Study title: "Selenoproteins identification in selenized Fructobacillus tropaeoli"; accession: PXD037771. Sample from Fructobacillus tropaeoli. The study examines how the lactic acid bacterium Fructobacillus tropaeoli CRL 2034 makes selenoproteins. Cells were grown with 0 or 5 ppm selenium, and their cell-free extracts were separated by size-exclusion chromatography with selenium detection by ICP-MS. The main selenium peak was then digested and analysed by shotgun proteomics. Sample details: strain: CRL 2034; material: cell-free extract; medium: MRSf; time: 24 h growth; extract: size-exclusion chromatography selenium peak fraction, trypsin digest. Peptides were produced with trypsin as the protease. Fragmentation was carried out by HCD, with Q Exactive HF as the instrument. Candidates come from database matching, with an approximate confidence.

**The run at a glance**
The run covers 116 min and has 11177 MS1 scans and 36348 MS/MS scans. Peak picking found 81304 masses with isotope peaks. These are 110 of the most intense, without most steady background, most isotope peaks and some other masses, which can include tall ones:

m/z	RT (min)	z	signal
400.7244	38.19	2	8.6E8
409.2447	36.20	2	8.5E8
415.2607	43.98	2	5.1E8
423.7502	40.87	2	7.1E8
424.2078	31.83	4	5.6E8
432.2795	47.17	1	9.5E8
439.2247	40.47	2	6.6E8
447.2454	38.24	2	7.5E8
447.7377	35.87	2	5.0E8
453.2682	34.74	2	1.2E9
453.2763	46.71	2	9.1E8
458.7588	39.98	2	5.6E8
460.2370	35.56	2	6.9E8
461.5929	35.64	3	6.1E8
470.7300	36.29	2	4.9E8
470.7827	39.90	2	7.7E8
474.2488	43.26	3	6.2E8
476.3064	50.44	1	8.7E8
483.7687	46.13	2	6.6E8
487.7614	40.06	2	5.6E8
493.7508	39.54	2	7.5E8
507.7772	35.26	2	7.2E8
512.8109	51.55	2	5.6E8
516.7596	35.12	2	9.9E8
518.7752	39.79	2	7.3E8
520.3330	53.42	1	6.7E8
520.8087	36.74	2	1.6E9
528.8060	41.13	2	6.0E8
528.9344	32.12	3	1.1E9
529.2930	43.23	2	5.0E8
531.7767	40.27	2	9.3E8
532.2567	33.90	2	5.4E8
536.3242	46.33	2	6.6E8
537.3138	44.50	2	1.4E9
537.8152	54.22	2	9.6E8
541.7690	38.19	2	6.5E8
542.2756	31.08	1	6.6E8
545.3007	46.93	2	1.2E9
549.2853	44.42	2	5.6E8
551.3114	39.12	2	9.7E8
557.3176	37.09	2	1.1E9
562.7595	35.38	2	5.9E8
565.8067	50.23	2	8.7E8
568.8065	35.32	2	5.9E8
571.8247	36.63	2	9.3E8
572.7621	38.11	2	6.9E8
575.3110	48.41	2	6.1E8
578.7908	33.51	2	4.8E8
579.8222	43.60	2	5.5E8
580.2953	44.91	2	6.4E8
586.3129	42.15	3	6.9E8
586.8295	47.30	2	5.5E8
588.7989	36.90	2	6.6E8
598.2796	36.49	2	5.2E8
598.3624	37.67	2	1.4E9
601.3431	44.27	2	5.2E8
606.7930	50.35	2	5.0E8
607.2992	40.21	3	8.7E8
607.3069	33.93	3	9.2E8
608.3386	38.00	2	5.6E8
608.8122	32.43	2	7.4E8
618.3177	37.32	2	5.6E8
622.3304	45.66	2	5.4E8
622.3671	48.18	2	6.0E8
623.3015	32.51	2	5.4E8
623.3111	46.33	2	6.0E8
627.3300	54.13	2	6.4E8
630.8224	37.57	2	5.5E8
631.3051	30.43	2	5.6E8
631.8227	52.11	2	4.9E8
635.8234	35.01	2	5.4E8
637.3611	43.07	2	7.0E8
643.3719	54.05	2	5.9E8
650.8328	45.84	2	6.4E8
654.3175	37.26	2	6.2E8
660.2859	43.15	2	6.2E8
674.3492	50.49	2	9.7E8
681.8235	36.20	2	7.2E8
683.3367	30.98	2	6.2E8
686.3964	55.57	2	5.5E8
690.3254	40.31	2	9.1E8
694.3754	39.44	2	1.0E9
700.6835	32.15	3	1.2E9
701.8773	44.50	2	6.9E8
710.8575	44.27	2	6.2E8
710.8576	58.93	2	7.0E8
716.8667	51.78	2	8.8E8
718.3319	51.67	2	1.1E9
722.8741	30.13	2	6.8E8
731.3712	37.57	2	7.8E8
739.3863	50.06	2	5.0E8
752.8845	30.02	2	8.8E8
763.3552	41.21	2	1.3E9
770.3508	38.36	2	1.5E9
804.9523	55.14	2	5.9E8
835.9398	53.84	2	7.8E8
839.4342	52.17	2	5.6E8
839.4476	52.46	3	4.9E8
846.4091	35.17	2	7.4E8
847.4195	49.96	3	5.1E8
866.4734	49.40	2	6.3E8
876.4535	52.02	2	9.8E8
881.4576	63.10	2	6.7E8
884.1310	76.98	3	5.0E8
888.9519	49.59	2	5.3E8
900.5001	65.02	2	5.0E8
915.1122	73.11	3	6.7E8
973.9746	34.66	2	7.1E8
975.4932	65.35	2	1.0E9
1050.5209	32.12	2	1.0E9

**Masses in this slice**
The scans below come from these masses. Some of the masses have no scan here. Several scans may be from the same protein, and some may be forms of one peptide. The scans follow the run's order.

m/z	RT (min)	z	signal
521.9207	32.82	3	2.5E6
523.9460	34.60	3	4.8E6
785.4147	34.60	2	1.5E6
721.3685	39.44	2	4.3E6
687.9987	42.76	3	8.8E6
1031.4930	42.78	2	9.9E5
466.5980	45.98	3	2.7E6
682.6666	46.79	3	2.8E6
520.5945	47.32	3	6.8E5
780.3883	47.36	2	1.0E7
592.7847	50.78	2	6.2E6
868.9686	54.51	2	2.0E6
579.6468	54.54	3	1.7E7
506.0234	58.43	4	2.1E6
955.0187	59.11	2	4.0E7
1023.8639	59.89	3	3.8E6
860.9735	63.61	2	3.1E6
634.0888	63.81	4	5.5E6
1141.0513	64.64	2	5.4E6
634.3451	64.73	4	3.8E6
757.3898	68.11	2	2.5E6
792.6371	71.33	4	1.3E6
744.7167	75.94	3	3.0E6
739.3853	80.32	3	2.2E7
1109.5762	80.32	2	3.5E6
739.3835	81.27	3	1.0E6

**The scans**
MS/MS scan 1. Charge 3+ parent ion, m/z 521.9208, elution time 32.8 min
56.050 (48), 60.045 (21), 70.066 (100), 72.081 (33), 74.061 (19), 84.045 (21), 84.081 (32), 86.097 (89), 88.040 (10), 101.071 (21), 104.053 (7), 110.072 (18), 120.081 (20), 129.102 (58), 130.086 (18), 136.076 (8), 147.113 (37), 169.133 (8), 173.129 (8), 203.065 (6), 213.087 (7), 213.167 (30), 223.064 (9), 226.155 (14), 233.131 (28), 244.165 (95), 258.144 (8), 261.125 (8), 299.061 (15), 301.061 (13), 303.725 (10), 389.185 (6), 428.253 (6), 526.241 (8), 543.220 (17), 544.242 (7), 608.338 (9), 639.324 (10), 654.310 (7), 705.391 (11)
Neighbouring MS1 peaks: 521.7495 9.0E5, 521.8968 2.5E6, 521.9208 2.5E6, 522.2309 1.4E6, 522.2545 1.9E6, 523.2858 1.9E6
Hits:
1. QGMKDPDSPYQGLK - low, 60%
Assigned peaks:
- 70.07: P immonium
- 86.10: L/I immonium
- 129.10: y1-H2O
- 147.11: y1
- 84.08: K-NH3 immonium
- 60.05: S immonium
- 84.05: Q-NH3 immonium
- 101.07: a1
- 74.06: y1(2+)
- 130.09: y1-NH3
- 543.22: b5-NH3
- 705.39: y6
- 88.04: D immonium
- 608.34: y5
- 136.08: Y immonium
- 104.05: M immonium
- 428.25: y4-NH3

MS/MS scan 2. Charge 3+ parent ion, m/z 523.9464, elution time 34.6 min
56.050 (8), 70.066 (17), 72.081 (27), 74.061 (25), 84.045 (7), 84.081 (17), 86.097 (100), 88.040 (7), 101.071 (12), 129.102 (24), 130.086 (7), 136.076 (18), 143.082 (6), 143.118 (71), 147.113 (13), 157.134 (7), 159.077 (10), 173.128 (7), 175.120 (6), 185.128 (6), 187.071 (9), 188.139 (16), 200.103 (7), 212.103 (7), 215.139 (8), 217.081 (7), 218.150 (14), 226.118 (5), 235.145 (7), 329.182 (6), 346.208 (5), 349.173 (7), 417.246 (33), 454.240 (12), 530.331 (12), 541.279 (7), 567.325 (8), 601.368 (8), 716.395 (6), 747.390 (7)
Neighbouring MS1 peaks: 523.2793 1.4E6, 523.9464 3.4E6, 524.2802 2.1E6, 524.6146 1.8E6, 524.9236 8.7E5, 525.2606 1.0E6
Hits:
1. KNPNLTDADAIAQAK - very high, 99%
Assigned peaks:
- 86.10: L/I immonium
- 417.25: y4
- 74.06: y1(2+)
- 129.10: y1-H2O
- 84.08: K-NH3 immonium
- 70.07: P immonium
- 218.15: y2
- 147.11: y1
- 101.07: Q immonium
- 530.33: y5
- 454.24: b4
- 159.08: internal DA-CO
- 187.07: internal DA
- 601.37: y6
- 567.33: b5
- 215.14: internal LT
- 84.05: Q-NH3 immonium
- 200.10: internal AQ
- 157.13: internal AI-CO
- 88.04: D immonium
- 217.08: internal TD
- 212.10: internal NP
- 130.09: y1-NH3
- 329.18: y3-NH3
- 716.40: y7
- 185.13: internal AI
- 226.12: b2-NH3
- 346.21: y3

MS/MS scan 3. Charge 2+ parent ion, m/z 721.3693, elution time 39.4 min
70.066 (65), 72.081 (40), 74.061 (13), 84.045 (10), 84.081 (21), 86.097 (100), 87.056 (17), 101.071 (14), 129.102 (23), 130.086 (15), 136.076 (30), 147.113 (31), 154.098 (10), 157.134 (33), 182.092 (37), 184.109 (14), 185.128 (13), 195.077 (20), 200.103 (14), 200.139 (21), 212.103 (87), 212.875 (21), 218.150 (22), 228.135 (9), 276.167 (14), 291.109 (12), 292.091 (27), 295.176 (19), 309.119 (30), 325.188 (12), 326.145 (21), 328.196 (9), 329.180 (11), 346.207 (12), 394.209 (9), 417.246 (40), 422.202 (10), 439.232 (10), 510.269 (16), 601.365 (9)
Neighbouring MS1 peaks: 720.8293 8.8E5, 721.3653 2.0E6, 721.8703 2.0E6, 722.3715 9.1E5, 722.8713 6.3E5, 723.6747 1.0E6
Against scan 2, this peptide measures about 128.09 Da lighter. The peaks in common include scan 2's y1, y2, y3, y4 and y6. Moved by the same mass: that scan's b4 to 326.15 (b3 here), b5 to 439.23 (b4 here).
Hits:
1. NPNLTDADAIAQAK - very high, 99%
Assigned peaks:
- 86.10: L/I immonium
- 212.10: b2
- 70.07: P immonium
- 417.25: y4
- 157.13: internal AI-CO
- 147.11: y1
- 309.12: b3-NH3
- 129.10: y1-H2O
- 218.15: y2
- 200.14: y2-H2O
- 84.08: K-NH3 immonium
- 326.15: b3
- 195.08: b2-NH3
- 87.06: a1
- 130.09: y1-NH3
- 200.10: internal AQ
- 101.07: Q immonium
- 184.11: a2
- 74.06: T immonium
- 185.13: internal AI
- 346.21: y3
- 325.19: internal PNL
- 329.18: y3-NH3
- 422.20: b4-NH3
- 84.05: Q-NH3 immonium
- 439.23: b4
- 601.37: y6
- 228.14: internal NL
- 328.20: y3-H2O

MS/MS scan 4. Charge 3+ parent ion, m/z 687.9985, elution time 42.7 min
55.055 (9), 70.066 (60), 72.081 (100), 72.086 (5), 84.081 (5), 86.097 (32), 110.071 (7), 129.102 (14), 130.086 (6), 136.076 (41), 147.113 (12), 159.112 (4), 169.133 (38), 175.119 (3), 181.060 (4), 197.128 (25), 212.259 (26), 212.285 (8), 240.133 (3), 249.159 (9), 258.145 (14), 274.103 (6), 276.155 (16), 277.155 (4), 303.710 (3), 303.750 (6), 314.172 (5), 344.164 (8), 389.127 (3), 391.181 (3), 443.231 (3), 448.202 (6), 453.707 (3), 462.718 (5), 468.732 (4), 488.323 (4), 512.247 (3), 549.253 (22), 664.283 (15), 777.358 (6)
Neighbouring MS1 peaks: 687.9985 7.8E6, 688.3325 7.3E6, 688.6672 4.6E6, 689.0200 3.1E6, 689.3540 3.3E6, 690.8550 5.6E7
Hits:
1. VPVM[Oxidation]IGHGESVYIDTGDEK - very high, 99%
Assigned peaks:
- 72.08: V immonium
- 70.07: P immonium
- 136.08: Y immonium
- 169.13: a2
- 86.10: L/I immonium
- 197.13: b2
- 549.25: y5
- 276.16: y2
- 664.28: y6
- 258.15: y2-H2O
- 129.10: y1-H2O
- 147.11: y1
- 249.16: internal YI-CO
- 344.16: internal PVM[Oxidation]
- 110.07: H immonium
- 777.36: y7
- 448.20: y4
- 274.10: internal GES
- 130.09: y1-NH3
- 84.08: K-NH3 immonium
- 468.73: b9(2+)
- 277.16: internal YI
- 443.23: b4
- 389.13: internal DTGD
- 512.25: b10(2+)
- 391.18: y3

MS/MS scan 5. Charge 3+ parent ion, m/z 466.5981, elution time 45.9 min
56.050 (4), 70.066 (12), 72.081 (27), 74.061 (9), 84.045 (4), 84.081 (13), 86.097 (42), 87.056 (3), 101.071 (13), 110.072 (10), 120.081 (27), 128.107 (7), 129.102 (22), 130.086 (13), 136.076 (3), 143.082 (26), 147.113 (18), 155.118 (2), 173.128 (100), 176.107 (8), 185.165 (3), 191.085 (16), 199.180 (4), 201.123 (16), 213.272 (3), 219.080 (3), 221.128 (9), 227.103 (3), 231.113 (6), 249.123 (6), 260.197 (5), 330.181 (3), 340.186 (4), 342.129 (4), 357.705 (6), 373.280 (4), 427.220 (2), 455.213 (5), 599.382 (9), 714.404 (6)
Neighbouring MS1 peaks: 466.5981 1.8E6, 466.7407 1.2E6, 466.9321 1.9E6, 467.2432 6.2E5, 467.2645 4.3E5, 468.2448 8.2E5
Hits:
1. TVFTVNHPELLK - high, 90%
Assigned peaks:
- 173.13: a2
- 86.10: L/I immonium
- 120.08: F immonium
- 72.08: V immonium
- 129.10: y1-H2O
- 147.11: y1
- 201.12: b2
- 84.08: K-NH3 immonium
- 130.09: y1-NH3
- 70.07: P immonium
- 110.07: H immonium
- 74.06: y1(2+)
- 221.13: internal FT-CO
- 599.38: y5
- 249.12: internal FT
- 231.11: internal FT-H2O
- 260.20: y2
- 84.05: E-H2O immonium
- 373.28: y3
- 340.19: internal PEL
- 87.06: N immonium
- 227.10: internal PE
- 330.18: b3-H2O

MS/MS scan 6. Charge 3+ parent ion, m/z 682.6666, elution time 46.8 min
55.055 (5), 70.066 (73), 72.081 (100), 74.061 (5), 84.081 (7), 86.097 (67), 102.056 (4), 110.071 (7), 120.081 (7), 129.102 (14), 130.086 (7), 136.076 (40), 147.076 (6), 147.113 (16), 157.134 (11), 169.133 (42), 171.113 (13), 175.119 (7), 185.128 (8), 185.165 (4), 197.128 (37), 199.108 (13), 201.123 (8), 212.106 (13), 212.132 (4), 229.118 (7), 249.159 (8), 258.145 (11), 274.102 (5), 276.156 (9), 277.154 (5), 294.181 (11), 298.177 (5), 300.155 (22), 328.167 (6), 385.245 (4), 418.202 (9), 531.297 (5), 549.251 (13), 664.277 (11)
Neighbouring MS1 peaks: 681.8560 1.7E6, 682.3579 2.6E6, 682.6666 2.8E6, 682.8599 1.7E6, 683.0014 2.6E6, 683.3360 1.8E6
Compared with scan 4, the neutral mass is about 16.00 Da lighter. The peaks in common include that scan's b2, y1, y2, y5 and y6.
Hits:
1. VPVMIGHGESVYIDTGDEK - high, 90%
Assigned peaks:
- 72.08: V immonium
- 70.07: P immonium
- 86.10: L/I immonium
- 169.13: a2
- 136.08: Y immonium
- 197.13: b2
- 147.11: y1
- 129.10: y1-H2O
- 171.11: internal IG
- 549.25: y5
- 664.28: y6
- 258.15: y2-H2O
- 276.16: y2
- 249.16: internal YI-CO
- 201.12: internal ID-CO
- 229.12: internal ID
- 110.07: H immonium
- 130.09: y1-NH3
- 84.08: K-NH3 immonium
- 328.17: internal PVM
- 277.15: internal YI
- 74.06: y1(2+)
- 274.10: internal GES
- 102.06: E immonium

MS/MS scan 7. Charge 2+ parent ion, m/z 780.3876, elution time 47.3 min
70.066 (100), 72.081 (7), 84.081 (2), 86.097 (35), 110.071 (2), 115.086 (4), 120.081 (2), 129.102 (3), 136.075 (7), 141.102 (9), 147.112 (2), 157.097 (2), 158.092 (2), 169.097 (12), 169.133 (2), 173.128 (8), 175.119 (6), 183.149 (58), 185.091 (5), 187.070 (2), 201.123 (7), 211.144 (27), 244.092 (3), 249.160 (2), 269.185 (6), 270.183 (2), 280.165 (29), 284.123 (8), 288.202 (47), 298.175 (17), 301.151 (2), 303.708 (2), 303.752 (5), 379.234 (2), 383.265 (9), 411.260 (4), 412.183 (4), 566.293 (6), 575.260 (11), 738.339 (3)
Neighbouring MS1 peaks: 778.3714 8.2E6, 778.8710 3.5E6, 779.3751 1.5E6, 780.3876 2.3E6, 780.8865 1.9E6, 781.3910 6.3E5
Hits:
1. LSPLPADQGDYDLR - very high, 99%
Assigned peaks:
- 70.07: P immonium
- 183.15: internal PL-CO
- 288.20: y2
- 86.10: L/I immonium
- 280.17: b3-H2O
- 211.14: internal PL
- 298.18: b3
- 169.10: internal PA
- 575.26: y10(2+)
- 141.10: internal PA-CO
- 383.27: a4
- 284.12: internal PAD
- 173.13: a2
- 201.12: b2
- 136.08: Y immonium
- 175.12: y1
- 566.29: y4
- 185.09: internal SP
- 411.26: b4
- 412.18: internal PADQ
- 244.09: internal DQ
- 738.34: y6
- 157.10: internal SP-CO
- 187.07: internal AD
- 379.23: internal PLPA
- 270.18: a3
- 158.09: y1-NH3

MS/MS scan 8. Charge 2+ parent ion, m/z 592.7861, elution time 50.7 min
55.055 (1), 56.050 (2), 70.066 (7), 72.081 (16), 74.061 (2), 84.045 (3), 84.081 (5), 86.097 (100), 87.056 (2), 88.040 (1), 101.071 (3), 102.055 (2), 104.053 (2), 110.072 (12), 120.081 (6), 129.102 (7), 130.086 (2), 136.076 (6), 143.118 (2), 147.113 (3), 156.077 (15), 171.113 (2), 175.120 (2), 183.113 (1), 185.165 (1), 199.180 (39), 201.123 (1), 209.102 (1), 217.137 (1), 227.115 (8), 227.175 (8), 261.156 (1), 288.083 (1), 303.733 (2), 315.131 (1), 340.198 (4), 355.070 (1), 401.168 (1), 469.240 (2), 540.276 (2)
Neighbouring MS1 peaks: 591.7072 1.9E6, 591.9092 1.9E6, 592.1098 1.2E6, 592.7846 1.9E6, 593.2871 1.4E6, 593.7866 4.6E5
Hits:
1. LLGDDMAELAH - very high, 99%
Assigned peaks:
- 86.10: L/I immonium
- 199.18: a2
- 156.08: y1
- 110.07: H immonium
- 227.18: b2
- 227.12: y2
- 340.20: y3
- 84.05: E-H2O immonium
- 540.28: y5
- 104.05: M immonium
- 171.11: internal LG
- 469.24: y4
- 143.12: internal LG-CO
- 102.06: E immonium
- 288.08: internal GDD
- 401.17: internal LGDD
- 88.04: D immonium
- 209.10: y2-H2O

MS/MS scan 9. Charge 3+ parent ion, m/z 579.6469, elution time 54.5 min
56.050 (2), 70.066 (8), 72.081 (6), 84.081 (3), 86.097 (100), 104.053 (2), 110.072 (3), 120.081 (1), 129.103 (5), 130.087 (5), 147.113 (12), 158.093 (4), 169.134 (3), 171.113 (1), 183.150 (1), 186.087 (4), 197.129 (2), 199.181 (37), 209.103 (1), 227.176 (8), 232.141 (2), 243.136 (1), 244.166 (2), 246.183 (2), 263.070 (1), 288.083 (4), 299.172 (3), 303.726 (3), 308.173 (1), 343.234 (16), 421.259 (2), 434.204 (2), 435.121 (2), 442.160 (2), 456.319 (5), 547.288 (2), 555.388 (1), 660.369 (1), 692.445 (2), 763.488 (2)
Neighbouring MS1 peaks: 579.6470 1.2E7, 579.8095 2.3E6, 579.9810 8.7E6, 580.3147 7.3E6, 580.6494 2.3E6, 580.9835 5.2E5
Hits:
1. LLGDDM[Oxidation]AELAHVLPVK - very high, 99%
Assigned peaks:
- 86.10: L/I immonium
- 199.18: a2
- 343.23: y3
- 147.11: y1
- 227.18: b2
- 70.07: P immonium
- 72.08: V immonium
- 130.09: y1-NH3
- 456.32: y4
- 129.10: y1-H2O
- 288.08: internal GDD
- 84.08: K-NH3 immonium
- 110.07: H immonium
- 169.13: internal PV-CO
- 197.13: internal PV
- 763.49: y7
- 421.26: internal LAHV
- 246.18: y2
- 435.12: internal GDDM[Oxidation]
- 692.45: y6
- 104.05: M immonium
- 555.39: y5
- 171.11: internal LG
- 243.14: internal EL
- 263.07: internal DM[Oxidation]
- 308.17: internal AHV
- 209.10: internal AH
Probably co-isolated: NALEALISDGR [z=2] - b2 186.09, y2 232.14, b3 299.17, y4 434.20, y5 547.29, y6 660.37

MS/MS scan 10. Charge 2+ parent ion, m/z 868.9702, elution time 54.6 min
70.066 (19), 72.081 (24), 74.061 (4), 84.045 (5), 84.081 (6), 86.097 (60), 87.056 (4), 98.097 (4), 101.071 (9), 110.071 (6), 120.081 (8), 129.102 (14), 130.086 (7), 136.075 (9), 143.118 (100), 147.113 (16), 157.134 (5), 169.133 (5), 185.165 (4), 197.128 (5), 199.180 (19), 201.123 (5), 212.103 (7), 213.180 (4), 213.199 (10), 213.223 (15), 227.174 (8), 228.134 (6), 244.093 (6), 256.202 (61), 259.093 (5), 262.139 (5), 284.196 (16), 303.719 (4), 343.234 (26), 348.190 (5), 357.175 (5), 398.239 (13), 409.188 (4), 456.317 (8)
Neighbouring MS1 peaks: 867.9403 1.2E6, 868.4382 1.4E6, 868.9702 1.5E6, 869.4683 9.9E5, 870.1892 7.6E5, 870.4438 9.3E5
Same neutral mass as scan 9, at another charge and at about the same time. The peaks in common include scan 9's b2, y1, y3 and y4.
Hits:
1. LLGDDM[Oxidation]AELAHVLPVK - high, 90%
Assigned peaks:
- 256.20: a3
- 86.10: L/I immonium
- 343.23: y3
- 72.08: V immonium
- 70.07: P immonium
- 199.18: a2
- 284.20: b3
- 147.11: y1
- 129.10: y1-H2O
- 456.32: y4
- 227.17: b2
- 130.09: y1-NH3
- 110.07: H immonium
- 84.08: K-NH3 immonium
- 84.05: E-H2O immonium
- 197.13: internal PV
- 169.13: internal PV-CO

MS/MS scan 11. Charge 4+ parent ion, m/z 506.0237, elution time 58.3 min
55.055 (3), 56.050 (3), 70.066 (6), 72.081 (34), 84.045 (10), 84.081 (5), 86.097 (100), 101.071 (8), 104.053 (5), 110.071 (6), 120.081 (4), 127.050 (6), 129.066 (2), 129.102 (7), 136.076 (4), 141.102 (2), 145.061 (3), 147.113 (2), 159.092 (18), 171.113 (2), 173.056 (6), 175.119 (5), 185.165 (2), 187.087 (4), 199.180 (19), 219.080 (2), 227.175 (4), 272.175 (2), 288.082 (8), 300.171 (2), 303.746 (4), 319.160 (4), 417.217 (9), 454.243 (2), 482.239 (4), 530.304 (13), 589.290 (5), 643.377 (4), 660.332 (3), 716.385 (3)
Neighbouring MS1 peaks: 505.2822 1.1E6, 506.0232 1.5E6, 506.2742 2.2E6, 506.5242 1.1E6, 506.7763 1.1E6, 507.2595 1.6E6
Hits:
1. LLGDDMAELAHVLPVKGDK - low, 60%
Assigned peaks:
- 86.10: L/I immonium
- 72.08: V immonium
- 199.18: a2
- 84.05: E-H2O immonium
- 288.08: internal GDD
- 129.10: y1-H2O
- 110.07: H immonium
- 70.07: P immonium
- 173.06: internal GD
- 104.05: M immonium
- 84.08: K-NH3 immonium
- 227.18: b2
- 643.38: y6
- 319.16: y3
- 145.06: internal GD-CO
- 171.11: internal LG
- 147.11: y1

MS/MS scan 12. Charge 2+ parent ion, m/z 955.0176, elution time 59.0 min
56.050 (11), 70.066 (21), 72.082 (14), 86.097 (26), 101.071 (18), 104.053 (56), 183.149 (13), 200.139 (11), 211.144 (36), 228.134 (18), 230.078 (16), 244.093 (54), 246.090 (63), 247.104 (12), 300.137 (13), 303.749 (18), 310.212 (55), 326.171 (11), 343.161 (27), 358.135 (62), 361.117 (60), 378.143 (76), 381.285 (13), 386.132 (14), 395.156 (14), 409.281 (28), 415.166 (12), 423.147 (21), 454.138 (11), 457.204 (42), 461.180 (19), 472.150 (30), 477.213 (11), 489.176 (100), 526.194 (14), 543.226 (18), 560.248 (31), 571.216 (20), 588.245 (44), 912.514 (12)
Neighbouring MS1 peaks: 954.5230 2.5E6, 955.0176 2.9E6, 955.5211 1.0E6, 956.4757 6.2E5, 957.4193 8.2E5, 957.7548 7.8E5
Hits: none found

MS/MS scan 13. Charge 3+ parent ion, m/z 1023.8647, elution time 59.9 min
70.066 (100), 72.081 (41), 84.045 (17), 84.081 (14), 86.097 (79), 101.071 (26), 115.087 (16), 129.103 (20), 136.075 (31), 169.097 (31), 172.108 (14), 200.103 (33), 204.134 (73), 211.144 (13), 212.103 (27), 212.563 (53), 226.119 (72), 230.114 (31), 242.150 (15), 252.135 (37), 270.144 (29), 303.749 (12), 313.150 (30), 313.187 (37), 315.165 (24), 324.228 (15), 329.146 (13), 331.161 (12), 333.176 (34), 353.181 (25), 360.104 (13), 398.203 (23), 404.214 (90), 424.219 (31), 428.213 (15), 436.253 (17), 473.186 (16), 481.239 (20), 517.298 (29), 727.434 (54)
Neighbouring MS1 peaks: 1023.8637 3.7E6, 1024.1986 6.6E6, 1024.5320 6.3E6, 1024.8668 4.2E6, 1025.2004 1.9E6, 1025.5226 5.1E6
Hits:
1. QAIGAVDNVIIEDDPATQTYPQPLLAEGK isolated at M+3 - high, 90%
Assigned peaks:
- 70.07: P immonium
- 404.21: y4
- 86.10: L/I immonium
- 204.13: y2
- 226.12: internal PQ
- 727.43: y7
- 72.08: V immonium
- 313.19: b3
- 252.14: internal PAT-H2O
- 333.18: y3
- 200.10: b2
- 230.11: internal TQ
- 136.08: Y immonium
- 169.10: internal PA
- 424.22: b5-NH3
- 313.15: internal TQT-H2O
- 270.14: internal PAT
- 517.30: y5
- 212.10: internal TQ-H2O
- 101.07: a1
- 353.18: b4-NH3
- 315.17: y3-H2O
- 398.20: internal PATQ
- 129.10: y1-H2O
- 84.05: E-H2O immonium
- 436.25: internal PQPL
- 473.19: internal IEDD
- 324.23: internal PLL
- 428.21: internal VDNV
- 242.15: internal AIG
- 84.08: K-NH3 immonium
- 172.11: a2
- 329.15: internal VDN
- 360.10: internal EDD
- 211.14: internal PL
- 331.16: internal TQT

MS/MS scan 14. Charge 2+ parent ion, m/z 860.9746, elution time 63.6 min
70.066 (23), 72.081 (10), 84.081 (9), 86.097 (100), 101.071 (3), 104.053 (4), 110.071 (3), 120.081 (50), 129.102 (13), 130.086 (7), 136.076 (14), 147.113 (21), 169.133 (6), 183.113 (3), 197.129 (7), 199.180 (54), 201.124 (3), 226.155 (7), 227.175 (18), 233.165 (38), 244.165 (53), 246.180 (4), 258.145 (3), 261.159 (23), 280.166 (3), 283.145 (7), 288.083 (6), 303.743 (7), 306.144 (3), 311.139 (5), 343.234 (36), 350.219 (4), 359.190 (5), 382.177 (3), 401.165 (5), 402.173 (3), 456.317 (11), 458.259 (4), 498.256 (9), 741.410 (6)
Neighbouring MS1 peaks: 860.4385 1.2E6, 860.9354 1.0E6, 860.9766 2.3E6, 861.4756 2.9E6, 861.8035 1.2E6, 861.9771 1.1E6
Relative to scan 9, this peptide measures about 15.98 Da lighter. Recurring here: that scan's b2, y1, y2, y3 and y4.
Hits:
1. LLGDDMAELAHVLPVK - high, 90%
Assigned peaks:
- 86.10: L/I immonium
- 199.18: a2
- 343.23: y3
- 70.07: P immonium
- 147.11: y1
- 227.18: b2
- 129.10: y1-H2O
- 456.32: y4
- 72.08: V immonium
- 84.08: K-NH3 immonium
- 130.09: y1-NH3
- 197.13: internal PV
- 169.13: internal PV-CO
- 288.08: internal GDD
- 401.17: internal LGDD
- 104.05: M immonium
- 350.22: internal HVL
- 246.18: y2
- 110.07: H immonium

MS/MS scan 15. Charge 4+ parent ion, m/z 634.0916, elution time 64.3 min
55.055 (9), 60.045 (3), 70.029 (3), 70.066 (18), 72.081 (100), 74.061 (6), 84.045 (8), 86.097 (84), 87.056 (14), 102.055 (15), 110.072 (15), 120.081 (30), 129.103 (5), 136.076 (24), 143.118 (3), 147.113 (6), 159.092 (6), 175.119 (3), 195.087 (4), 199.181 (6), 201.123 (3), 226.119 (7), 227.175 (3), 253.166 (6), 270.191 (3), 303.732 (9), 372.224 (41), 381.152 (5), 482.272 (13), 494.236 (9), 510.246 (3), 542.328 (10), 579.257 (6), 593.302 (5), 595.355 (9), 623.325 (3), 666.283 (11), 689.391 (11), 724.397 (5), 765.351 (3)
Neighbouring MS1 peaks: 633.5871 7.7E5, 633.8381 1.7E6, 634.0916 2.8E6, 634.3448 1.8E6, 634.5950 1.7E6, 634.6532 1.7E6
Hits:
1. IRPDLENPGAFHLWVVSDNLLK - high, 90%
Assigned peaks:
- 72.08: V immonium
- 86.10: L/I immonium
- 120.08: F immonium
- 70.07: P immonium
- 110.07: H immonium
- 102.06: E immonium
- 87.06: N immonium
- 482.27: b4
- 689.39: y6
- 595.36: b5
- 84.05: E-H2O immonium
- 226.12: internal PGA
- 253.17: b2-NH3
- 199.18: internal LL-CO
- 159.09: W immonium
- 147.11: y1
- 74.06: y1(2+)
- 129.10: y1-H2O
- 724.40: b6
- 60.05: S immonium
- 623.33: internal PGAFHL
- 227.18: internal LL
- 175.12: b3-H2O(2+)
- 510.25: internal PGAFH
- 270.19: b2
Probably co-isolated: HGADIVTDSLVNHGVDLVFGIPGAK [z=4] - b2 195.09, y4 372.22, b4 381.15, b5 494.24, y6 542.33, b6 593.30

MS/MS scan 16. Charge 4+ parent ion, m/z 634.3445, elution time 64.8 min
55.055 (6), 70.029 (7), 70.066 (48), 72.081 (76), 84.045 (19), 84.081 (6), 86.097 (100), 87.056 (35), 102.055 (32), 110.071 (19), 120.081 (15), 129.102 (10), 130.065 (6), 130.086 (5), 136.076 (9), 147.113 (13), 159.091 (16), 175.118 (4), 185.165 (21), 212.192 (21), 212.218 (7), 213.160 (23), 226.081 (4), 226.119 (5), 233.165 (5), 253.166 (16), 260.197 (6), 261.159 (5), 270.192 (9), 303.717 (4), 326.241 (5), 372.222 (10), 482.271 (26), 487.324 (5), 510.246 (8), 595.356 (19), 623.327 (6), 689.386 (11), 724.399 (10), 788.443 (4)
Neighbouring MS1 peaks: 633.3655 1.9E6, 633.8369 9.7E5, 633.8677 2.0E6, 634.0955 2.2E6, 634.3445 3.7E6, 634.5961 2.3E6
Hits:
1. IRPDLENPGAFHLWVVSDNLLK isolated at M+1 - high, 90%
Assigned peaks:
- 86.10: L/I immonium
- 72.08: V immonium
- 70.07: P immonium
- 87.06: N immonium
- 102.06: E immonium
- 482.27: b4
- 110.07: H immonium
- 595.36: b5
- 84.05: E-H2O immonium
- 253.17: b2-NH3
- 159.09: W immonium
- 120.08: F immonium
- 147.11: y1
- 689.39: y6
- 724.40: b6
- 129.10: y1-H2O
- 270.19: b2
- 510.25: internal PGAFH
- 260.20: y2
- 623.33: internal PGAFHL
- 84.08: K-NH3 immonium
- 130.09: y1-NH3
- 487.32: y4
- 226.12: internal PGA
- 788.44: y7
- 175.12: b3-H2O(2+)

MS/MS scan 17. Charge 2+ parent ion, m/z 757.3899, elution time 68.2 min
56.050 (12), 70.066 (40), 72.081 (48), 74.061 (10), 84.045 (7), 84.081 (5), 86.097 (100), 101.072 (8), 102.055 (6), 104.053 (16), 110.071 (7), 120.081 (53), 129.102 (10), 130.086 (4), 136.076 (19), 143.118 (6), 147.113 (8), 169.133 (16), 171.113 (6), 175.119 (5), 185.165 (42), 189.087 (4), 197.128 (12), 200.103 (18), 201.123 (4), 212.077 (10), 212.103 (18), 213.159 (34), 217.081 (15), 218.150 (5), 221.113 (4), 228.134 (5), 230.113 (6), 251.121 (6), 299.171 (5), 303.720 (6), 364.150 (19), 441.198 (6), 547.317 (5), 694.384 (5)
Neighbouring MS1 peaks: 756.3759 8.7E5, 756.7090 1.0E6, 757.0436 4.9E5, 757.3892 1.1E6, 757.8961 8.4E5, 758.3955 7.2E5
Hits:
1. TDFMYNALNILAK - low, 40%
Assigned peaks:
- 86.10: L/I immonium
- 120.08: F immonium
- 136.08: Y immonium
- 364.15: b3
- 104.05: M immonium
- 217.08: b2
- 74.06: a1
- 129.10: y1-H2O
- 147.11: y1
- 228.13: internal LN
- 299.17: internal NAL
- 218.15: y2
- 84.08: K-NH3 immonium
- 201.12: y2-NH3
- 130.09: y1-NH3
- 189.09: a2

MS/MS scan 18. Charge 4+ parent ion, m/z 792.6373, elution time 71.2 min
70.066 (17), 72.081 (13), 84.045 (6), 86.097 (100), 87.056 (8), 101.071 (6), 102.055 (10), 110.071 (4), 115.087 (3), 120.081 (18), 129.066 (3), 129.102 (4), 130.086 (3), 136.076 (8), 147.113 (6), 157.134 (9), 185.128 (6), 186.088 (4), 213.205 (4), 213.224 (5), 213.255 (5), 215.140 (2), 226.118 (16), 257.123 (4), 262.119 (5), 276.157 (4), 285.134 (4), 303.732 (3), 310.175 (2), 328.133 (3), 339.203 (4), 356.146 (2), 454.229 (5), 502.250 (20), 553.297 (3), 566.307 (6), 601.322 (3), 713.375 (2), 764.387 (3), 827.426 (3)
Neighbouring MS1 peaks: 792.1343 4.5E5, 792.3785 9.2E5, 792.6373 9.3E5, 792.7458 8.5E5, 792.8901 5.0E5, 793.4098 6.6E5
Hits:
1. HFPLAFNLLPQIDVFEEEGYTHEEYK isolated at M+2 - low, 60%
Assigned peaks:
- 86.10: L/I immonium
- 120.08: F immonium
- 70.07: P immonium
- 226.12: internal PQ
- 72.08: V immonium
- 102.06: E immonium
- 157.13: internal LA-CO
- 87.06: N immonium
- 136.08: Y immonium
- 101.07: Q immonium
- 84.05: E-H2O immonium
- 185.13: internal LA
- 566.31: b5
- 147.11: y1
- 262.12: internal FN
- 454.23: internal PQID
- 339.20: internal LPQ
- 110.07: H immonium
- 285.13: b2
- 129.10: y1-H2O
- 827.43: b7
- 130.09: y1-NH3
- 553.30: internal PQIDV
- 310.18: y2
- 713.38: b6

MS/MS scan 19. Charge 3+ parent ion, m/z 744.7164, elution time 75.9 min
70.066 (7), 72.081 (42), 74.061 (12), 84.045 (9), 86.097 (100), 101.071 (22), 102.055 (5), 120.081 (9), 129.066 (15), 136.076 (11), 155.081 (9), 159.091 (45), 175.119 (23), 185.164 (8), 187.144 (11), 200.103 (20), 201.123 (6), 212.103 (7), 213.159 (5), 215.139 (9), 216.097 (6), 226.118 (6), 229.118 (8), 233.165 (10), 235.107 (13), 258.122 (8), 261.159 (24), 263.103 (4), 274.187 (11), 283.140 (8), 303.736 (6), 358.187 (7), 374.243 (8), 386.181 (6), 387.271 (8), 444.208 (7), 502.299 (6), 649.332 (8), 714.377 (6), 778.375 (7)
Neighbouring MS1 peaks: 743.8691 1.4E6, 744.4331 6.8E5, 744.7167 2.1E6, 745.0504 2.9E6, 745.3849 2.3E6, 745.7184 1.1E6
Hits:
1. GAAWNTVEIAQTLVEM[Oxidation]DLVR - high, 90%
Assigned peaks:
- 86.10: L/I immonium
- 159.09: W immonium
- 72.08: V immonium
- 175.12: y1
- 101.07: a2
- 200.10: b3
- 129.07: b2
- 74.06: T immonium
- 274.19: y2
- 187.14: internal TL-CO
- 215.14: internal TL
- 84.05: E-H2O immonium
- 387.27: y3
- 258.12: internal AW
- 649.33: y5
- 229.12: internal VE
- 185.16: internal LV-CO
- 778.38: y6
- 444.21: internal NTVE
- 358.19: a4
- 714.38: y6-CH4SO
- 216.10: internal NT
- 201.12: internal TV
- 502.30: y4
- 386.18: b4
- 213.16: internal LV
- 102.06: E immonium

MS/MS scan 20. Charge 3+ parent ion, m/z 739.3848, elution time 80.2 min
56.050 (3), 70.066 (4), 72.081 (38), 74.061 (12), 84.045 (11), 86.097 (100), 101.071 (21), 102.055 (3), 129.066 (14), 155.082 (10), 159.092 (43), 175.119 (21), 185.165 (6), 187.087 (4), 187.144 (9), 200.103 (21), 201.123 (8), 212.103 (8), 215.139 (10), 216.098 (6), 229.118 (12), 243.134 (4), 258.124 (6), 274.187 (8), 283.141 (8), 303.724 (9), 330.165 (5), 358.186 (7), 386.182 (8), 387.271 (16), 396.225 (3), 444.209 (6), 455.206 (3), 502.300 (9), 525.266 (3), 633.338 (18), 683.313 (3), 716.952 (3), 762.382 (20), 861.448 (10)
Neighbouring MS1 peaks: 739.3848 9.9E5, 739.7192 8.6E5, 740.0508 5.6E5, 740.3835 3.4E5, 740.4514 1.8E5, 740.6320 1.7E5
Against scan 19, this peptide measures about 15.99 Da lighter. Shared peaks include scan 19's b2, b3, b4, y1, y2, y3 and y4. Moved by the same mass: scan 19's y5 to 633.34, y6 to 762.38.
Hits:
1. GAAWNTVEIAQTLVEMDLVR - very high, 99%
Assigned peaks:
- 86.10: L/I immonium
- 159.09: W immonium
- 72.08: V immonium
- 101.07: a2
- 175.12: y1
- 200.10: b3
- 762.38: y6
- 633.34: y5
- 387.27: y3
- 129.07: b2
- 229.12: internal VE
- 74.06: T immonium
- 84.05: E-H2O immonium
- 215.14: internal TL
- 861.45: y7
- 502.30: y4
- 187.14: internal TL-CO
- 201.12: internal TV
- 274.19: y2
- 386.18: b4
- 358.19: a4
- 444.21: internal NTVE
- 258.12: internal AW
- 216.10: internal NT
- 330.17: internal TVE
- 243.13: internal EI
- 102.06: E immonium
- 683.31: b7-NH3

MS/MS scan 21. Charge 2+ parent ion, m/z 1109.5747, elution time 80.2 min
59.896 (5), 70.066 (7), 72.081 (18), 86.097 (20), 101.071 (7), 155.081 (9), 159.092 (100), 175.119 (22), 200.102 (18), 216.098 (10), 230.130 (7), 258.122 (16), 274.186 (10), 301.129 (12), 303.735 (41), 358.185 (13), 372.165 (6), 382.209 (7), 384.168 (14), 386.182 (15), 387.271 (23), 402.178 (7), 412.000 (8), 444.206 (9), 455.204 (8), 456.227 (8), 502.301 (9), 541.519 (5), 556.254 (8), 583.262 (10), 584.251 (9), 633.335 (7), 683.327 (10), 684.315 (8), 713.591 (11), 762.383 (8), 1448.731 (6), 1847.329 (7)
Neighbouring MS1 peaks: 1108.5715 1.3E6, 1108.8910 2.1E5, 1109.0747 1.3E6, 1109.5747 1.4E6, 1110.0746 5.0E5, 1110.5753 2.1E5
Hits:
1. GAAWNTVEIAQTLVEMDLVR isolated at M+2 - high, 90%
Assigned peaks:
- 159.09: W immonium
- 387.27: y3
- 175.12: y1
- 86.10: L/I immonium
- 200.10: b3
- 72.08: V immonium
- 258.12: internal AW
- 386.18: b4
- 384.17: internal WNT-H2O
- 358.19: a4
- 301.13: internal WN
- 274.19: y2
- 216.10: internal NT
- 583.26: b6-H2O
- 502.30: y4
- 584.25: b6-NH3
- 444.21: internal NTVE
- 762.38: y6
- 402.18: internal WNT
- 230.13: internal AW-CO
- 101.07: a2
- 633.34: y5
- 372.17: internal AWN

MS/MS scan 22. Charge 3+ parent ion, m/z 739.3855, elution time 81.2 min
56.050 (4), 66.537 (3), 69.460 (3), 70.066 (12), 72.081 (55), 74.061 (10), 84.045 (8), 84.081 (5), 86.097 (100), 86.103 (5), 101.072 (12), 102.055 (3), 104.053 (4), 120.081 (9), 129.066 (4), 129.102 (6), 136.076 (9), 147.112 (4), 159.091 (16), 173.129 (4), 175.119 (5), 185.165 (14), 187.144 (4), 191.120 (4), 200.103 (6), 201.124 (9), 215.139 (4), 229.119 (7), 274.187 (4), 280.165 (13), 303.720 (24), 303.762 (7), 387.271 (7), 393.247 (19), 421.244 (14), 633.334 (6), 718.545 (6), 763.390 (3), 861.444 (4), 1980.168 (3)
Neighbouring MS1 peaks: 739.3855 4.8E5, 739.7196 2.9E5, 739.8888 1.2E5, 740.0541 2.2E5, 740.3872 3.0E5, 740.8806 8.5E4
The same precursor as scan 20. Recurring here: scan 20's b2, b3, y1, y2, y3, y5 and y7.
Hits:
1. GAAWNTVEIAQTLVEMDLVR - high, 90%
Assigned peaks:
- 86.10: L/I immonium
- 72.08: V immonium
- 159.09: W immonium
- 101.07: a2
- 74.06: T immonium
- 201.12: internal TV
- 84.05: E-H2O immonium
- 387.27: y3
- 229.12: internal VE
- 200.10: b3
- 633.33: y5
- 175.12: y1
- 129.07: b2
- 173.13: internal TV-CO
- 104.05: M immonium
- 274.19: y2
- 861.44: y7
- 215.14: internal TL
- 187.14: internal TL-CO
- 102.06: E immonium

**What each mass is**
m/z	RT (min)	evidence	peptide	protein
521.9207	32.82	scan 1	QGMKDPDSPYQGLK (uncertain)	Schlafen group 3-like DNA/RNA helicase domain-containing protein (A0A3F3HBE5), if the peptide is right
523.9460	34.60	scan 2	KNPNLTDADAIAQAK	Schlafen group 3-like DNA/RNA helicase domain-containing protein (A0A3F3HBE5)
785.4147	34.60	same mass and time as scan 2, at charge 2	KNPNLTDADAIAQAK	Schlafen group 3-like DNA/RNA helicase domain-containing protein (A0A3F3HBE5)
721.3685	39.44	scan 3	NPNLTDADAIAQAK	Schlafen group 3-like DNA/RNA helicase domain-containing protein (A0A3F3HBE5)
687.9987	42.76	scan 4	VPVM[Oxidation]IGHGESVYIDTGDEK	asd
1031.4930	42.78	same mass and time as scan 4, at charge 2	VPVM[Oxidation]IGHGESVYIDTGDEK	asd
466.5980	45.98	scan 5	TVFTVNHPELLK	Schlafen group 3-like DNA/RNA helicase domain-containing protein (A0A3F3HBE5)
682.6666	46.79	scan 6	VPVMIGHGESVYIDTGDEK	asd
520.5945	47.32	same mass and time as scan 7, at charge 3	LSPLPADQGDYDLR	Schlafen group 3-like DNA/RNA helicase domain-containing protein (A0A3F3HBE5)
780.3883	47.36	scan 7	LSPLPADQGDYDLR	Schlafen group 3-like DNA/RNA helicase domain-containing protein (A0A3F3HBE5)
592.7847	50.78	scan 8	LLGDDMAELAH	asd
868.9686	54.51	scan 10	LLGDDM[Oxidation]AELAHVLPVK	asd
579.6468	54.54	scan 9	LLGDDM[Oxidation]AELAHVLPVK	asd
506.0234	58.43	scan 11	LLGDDMAELAHVLPVKGDK (uncertain)	asd, if the peptide is right
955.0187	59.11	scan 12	not assigned	-
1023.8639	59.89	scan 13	QAIGAVDNVIIEDDPATQTYPQPLLAEGK isolated at M+3	asd
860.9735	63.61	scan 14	LLGDDMAELAHVLPVK	asd
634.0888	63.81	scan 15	IRPDLENPGAFHLWVVSDNLLK	asd
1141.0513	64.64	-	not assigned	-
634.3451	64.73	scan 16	IRPDLENPGAFHLWVVSDNLLK isolated at M+1	asd
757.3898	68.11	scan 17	TDFMYNALNILAK (only a guess)	Schlafen group 3-like DNA/RNA helicase domain-containing protein (A0A3F3HBE5), if the peptide is right
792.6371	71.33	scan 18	HFPLAFNLLPQIDVFEEEGYTHEEYK isolated at M+2 (uncertain)	asd, if the peptide is right
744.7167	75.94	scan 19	GAAWNTVEIAQTLVEM[Oxidation]DLVR	asd
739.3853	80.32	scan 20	GAAWNTVEIAQTLVEMDLVR	asd
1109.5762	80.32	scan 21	GAAWNTVEIAQTLVEMDLVR isolated at M+2	asd
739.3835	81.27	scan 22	GAAWNTVEIAQTLVEMDLVR	asd

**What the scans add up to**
- Scans 2, 3, 5 and 7: 4 peptides of Schlafen group 3-like DNA/RNA helicase domain-containing protein (FTRO_0100010, A0A3F3HBE5). These scans cover residues 81-92, 222-235 and 350-364 of its 404 residues. Scans 1 and 17 may belong here too.
- Scans 4, 6, 8, 9, 10, 13, 14, 15, 16, 19, 20, 21 and 22: 6 peptides of Aspartate-semialdehyde dehydrogenase (asd, A0A3F3GXW5). These scans cover residues 180-195, 252-270, 278-306 and 314-355 of its 363 residues. Scans 11 and 18 may belong here too.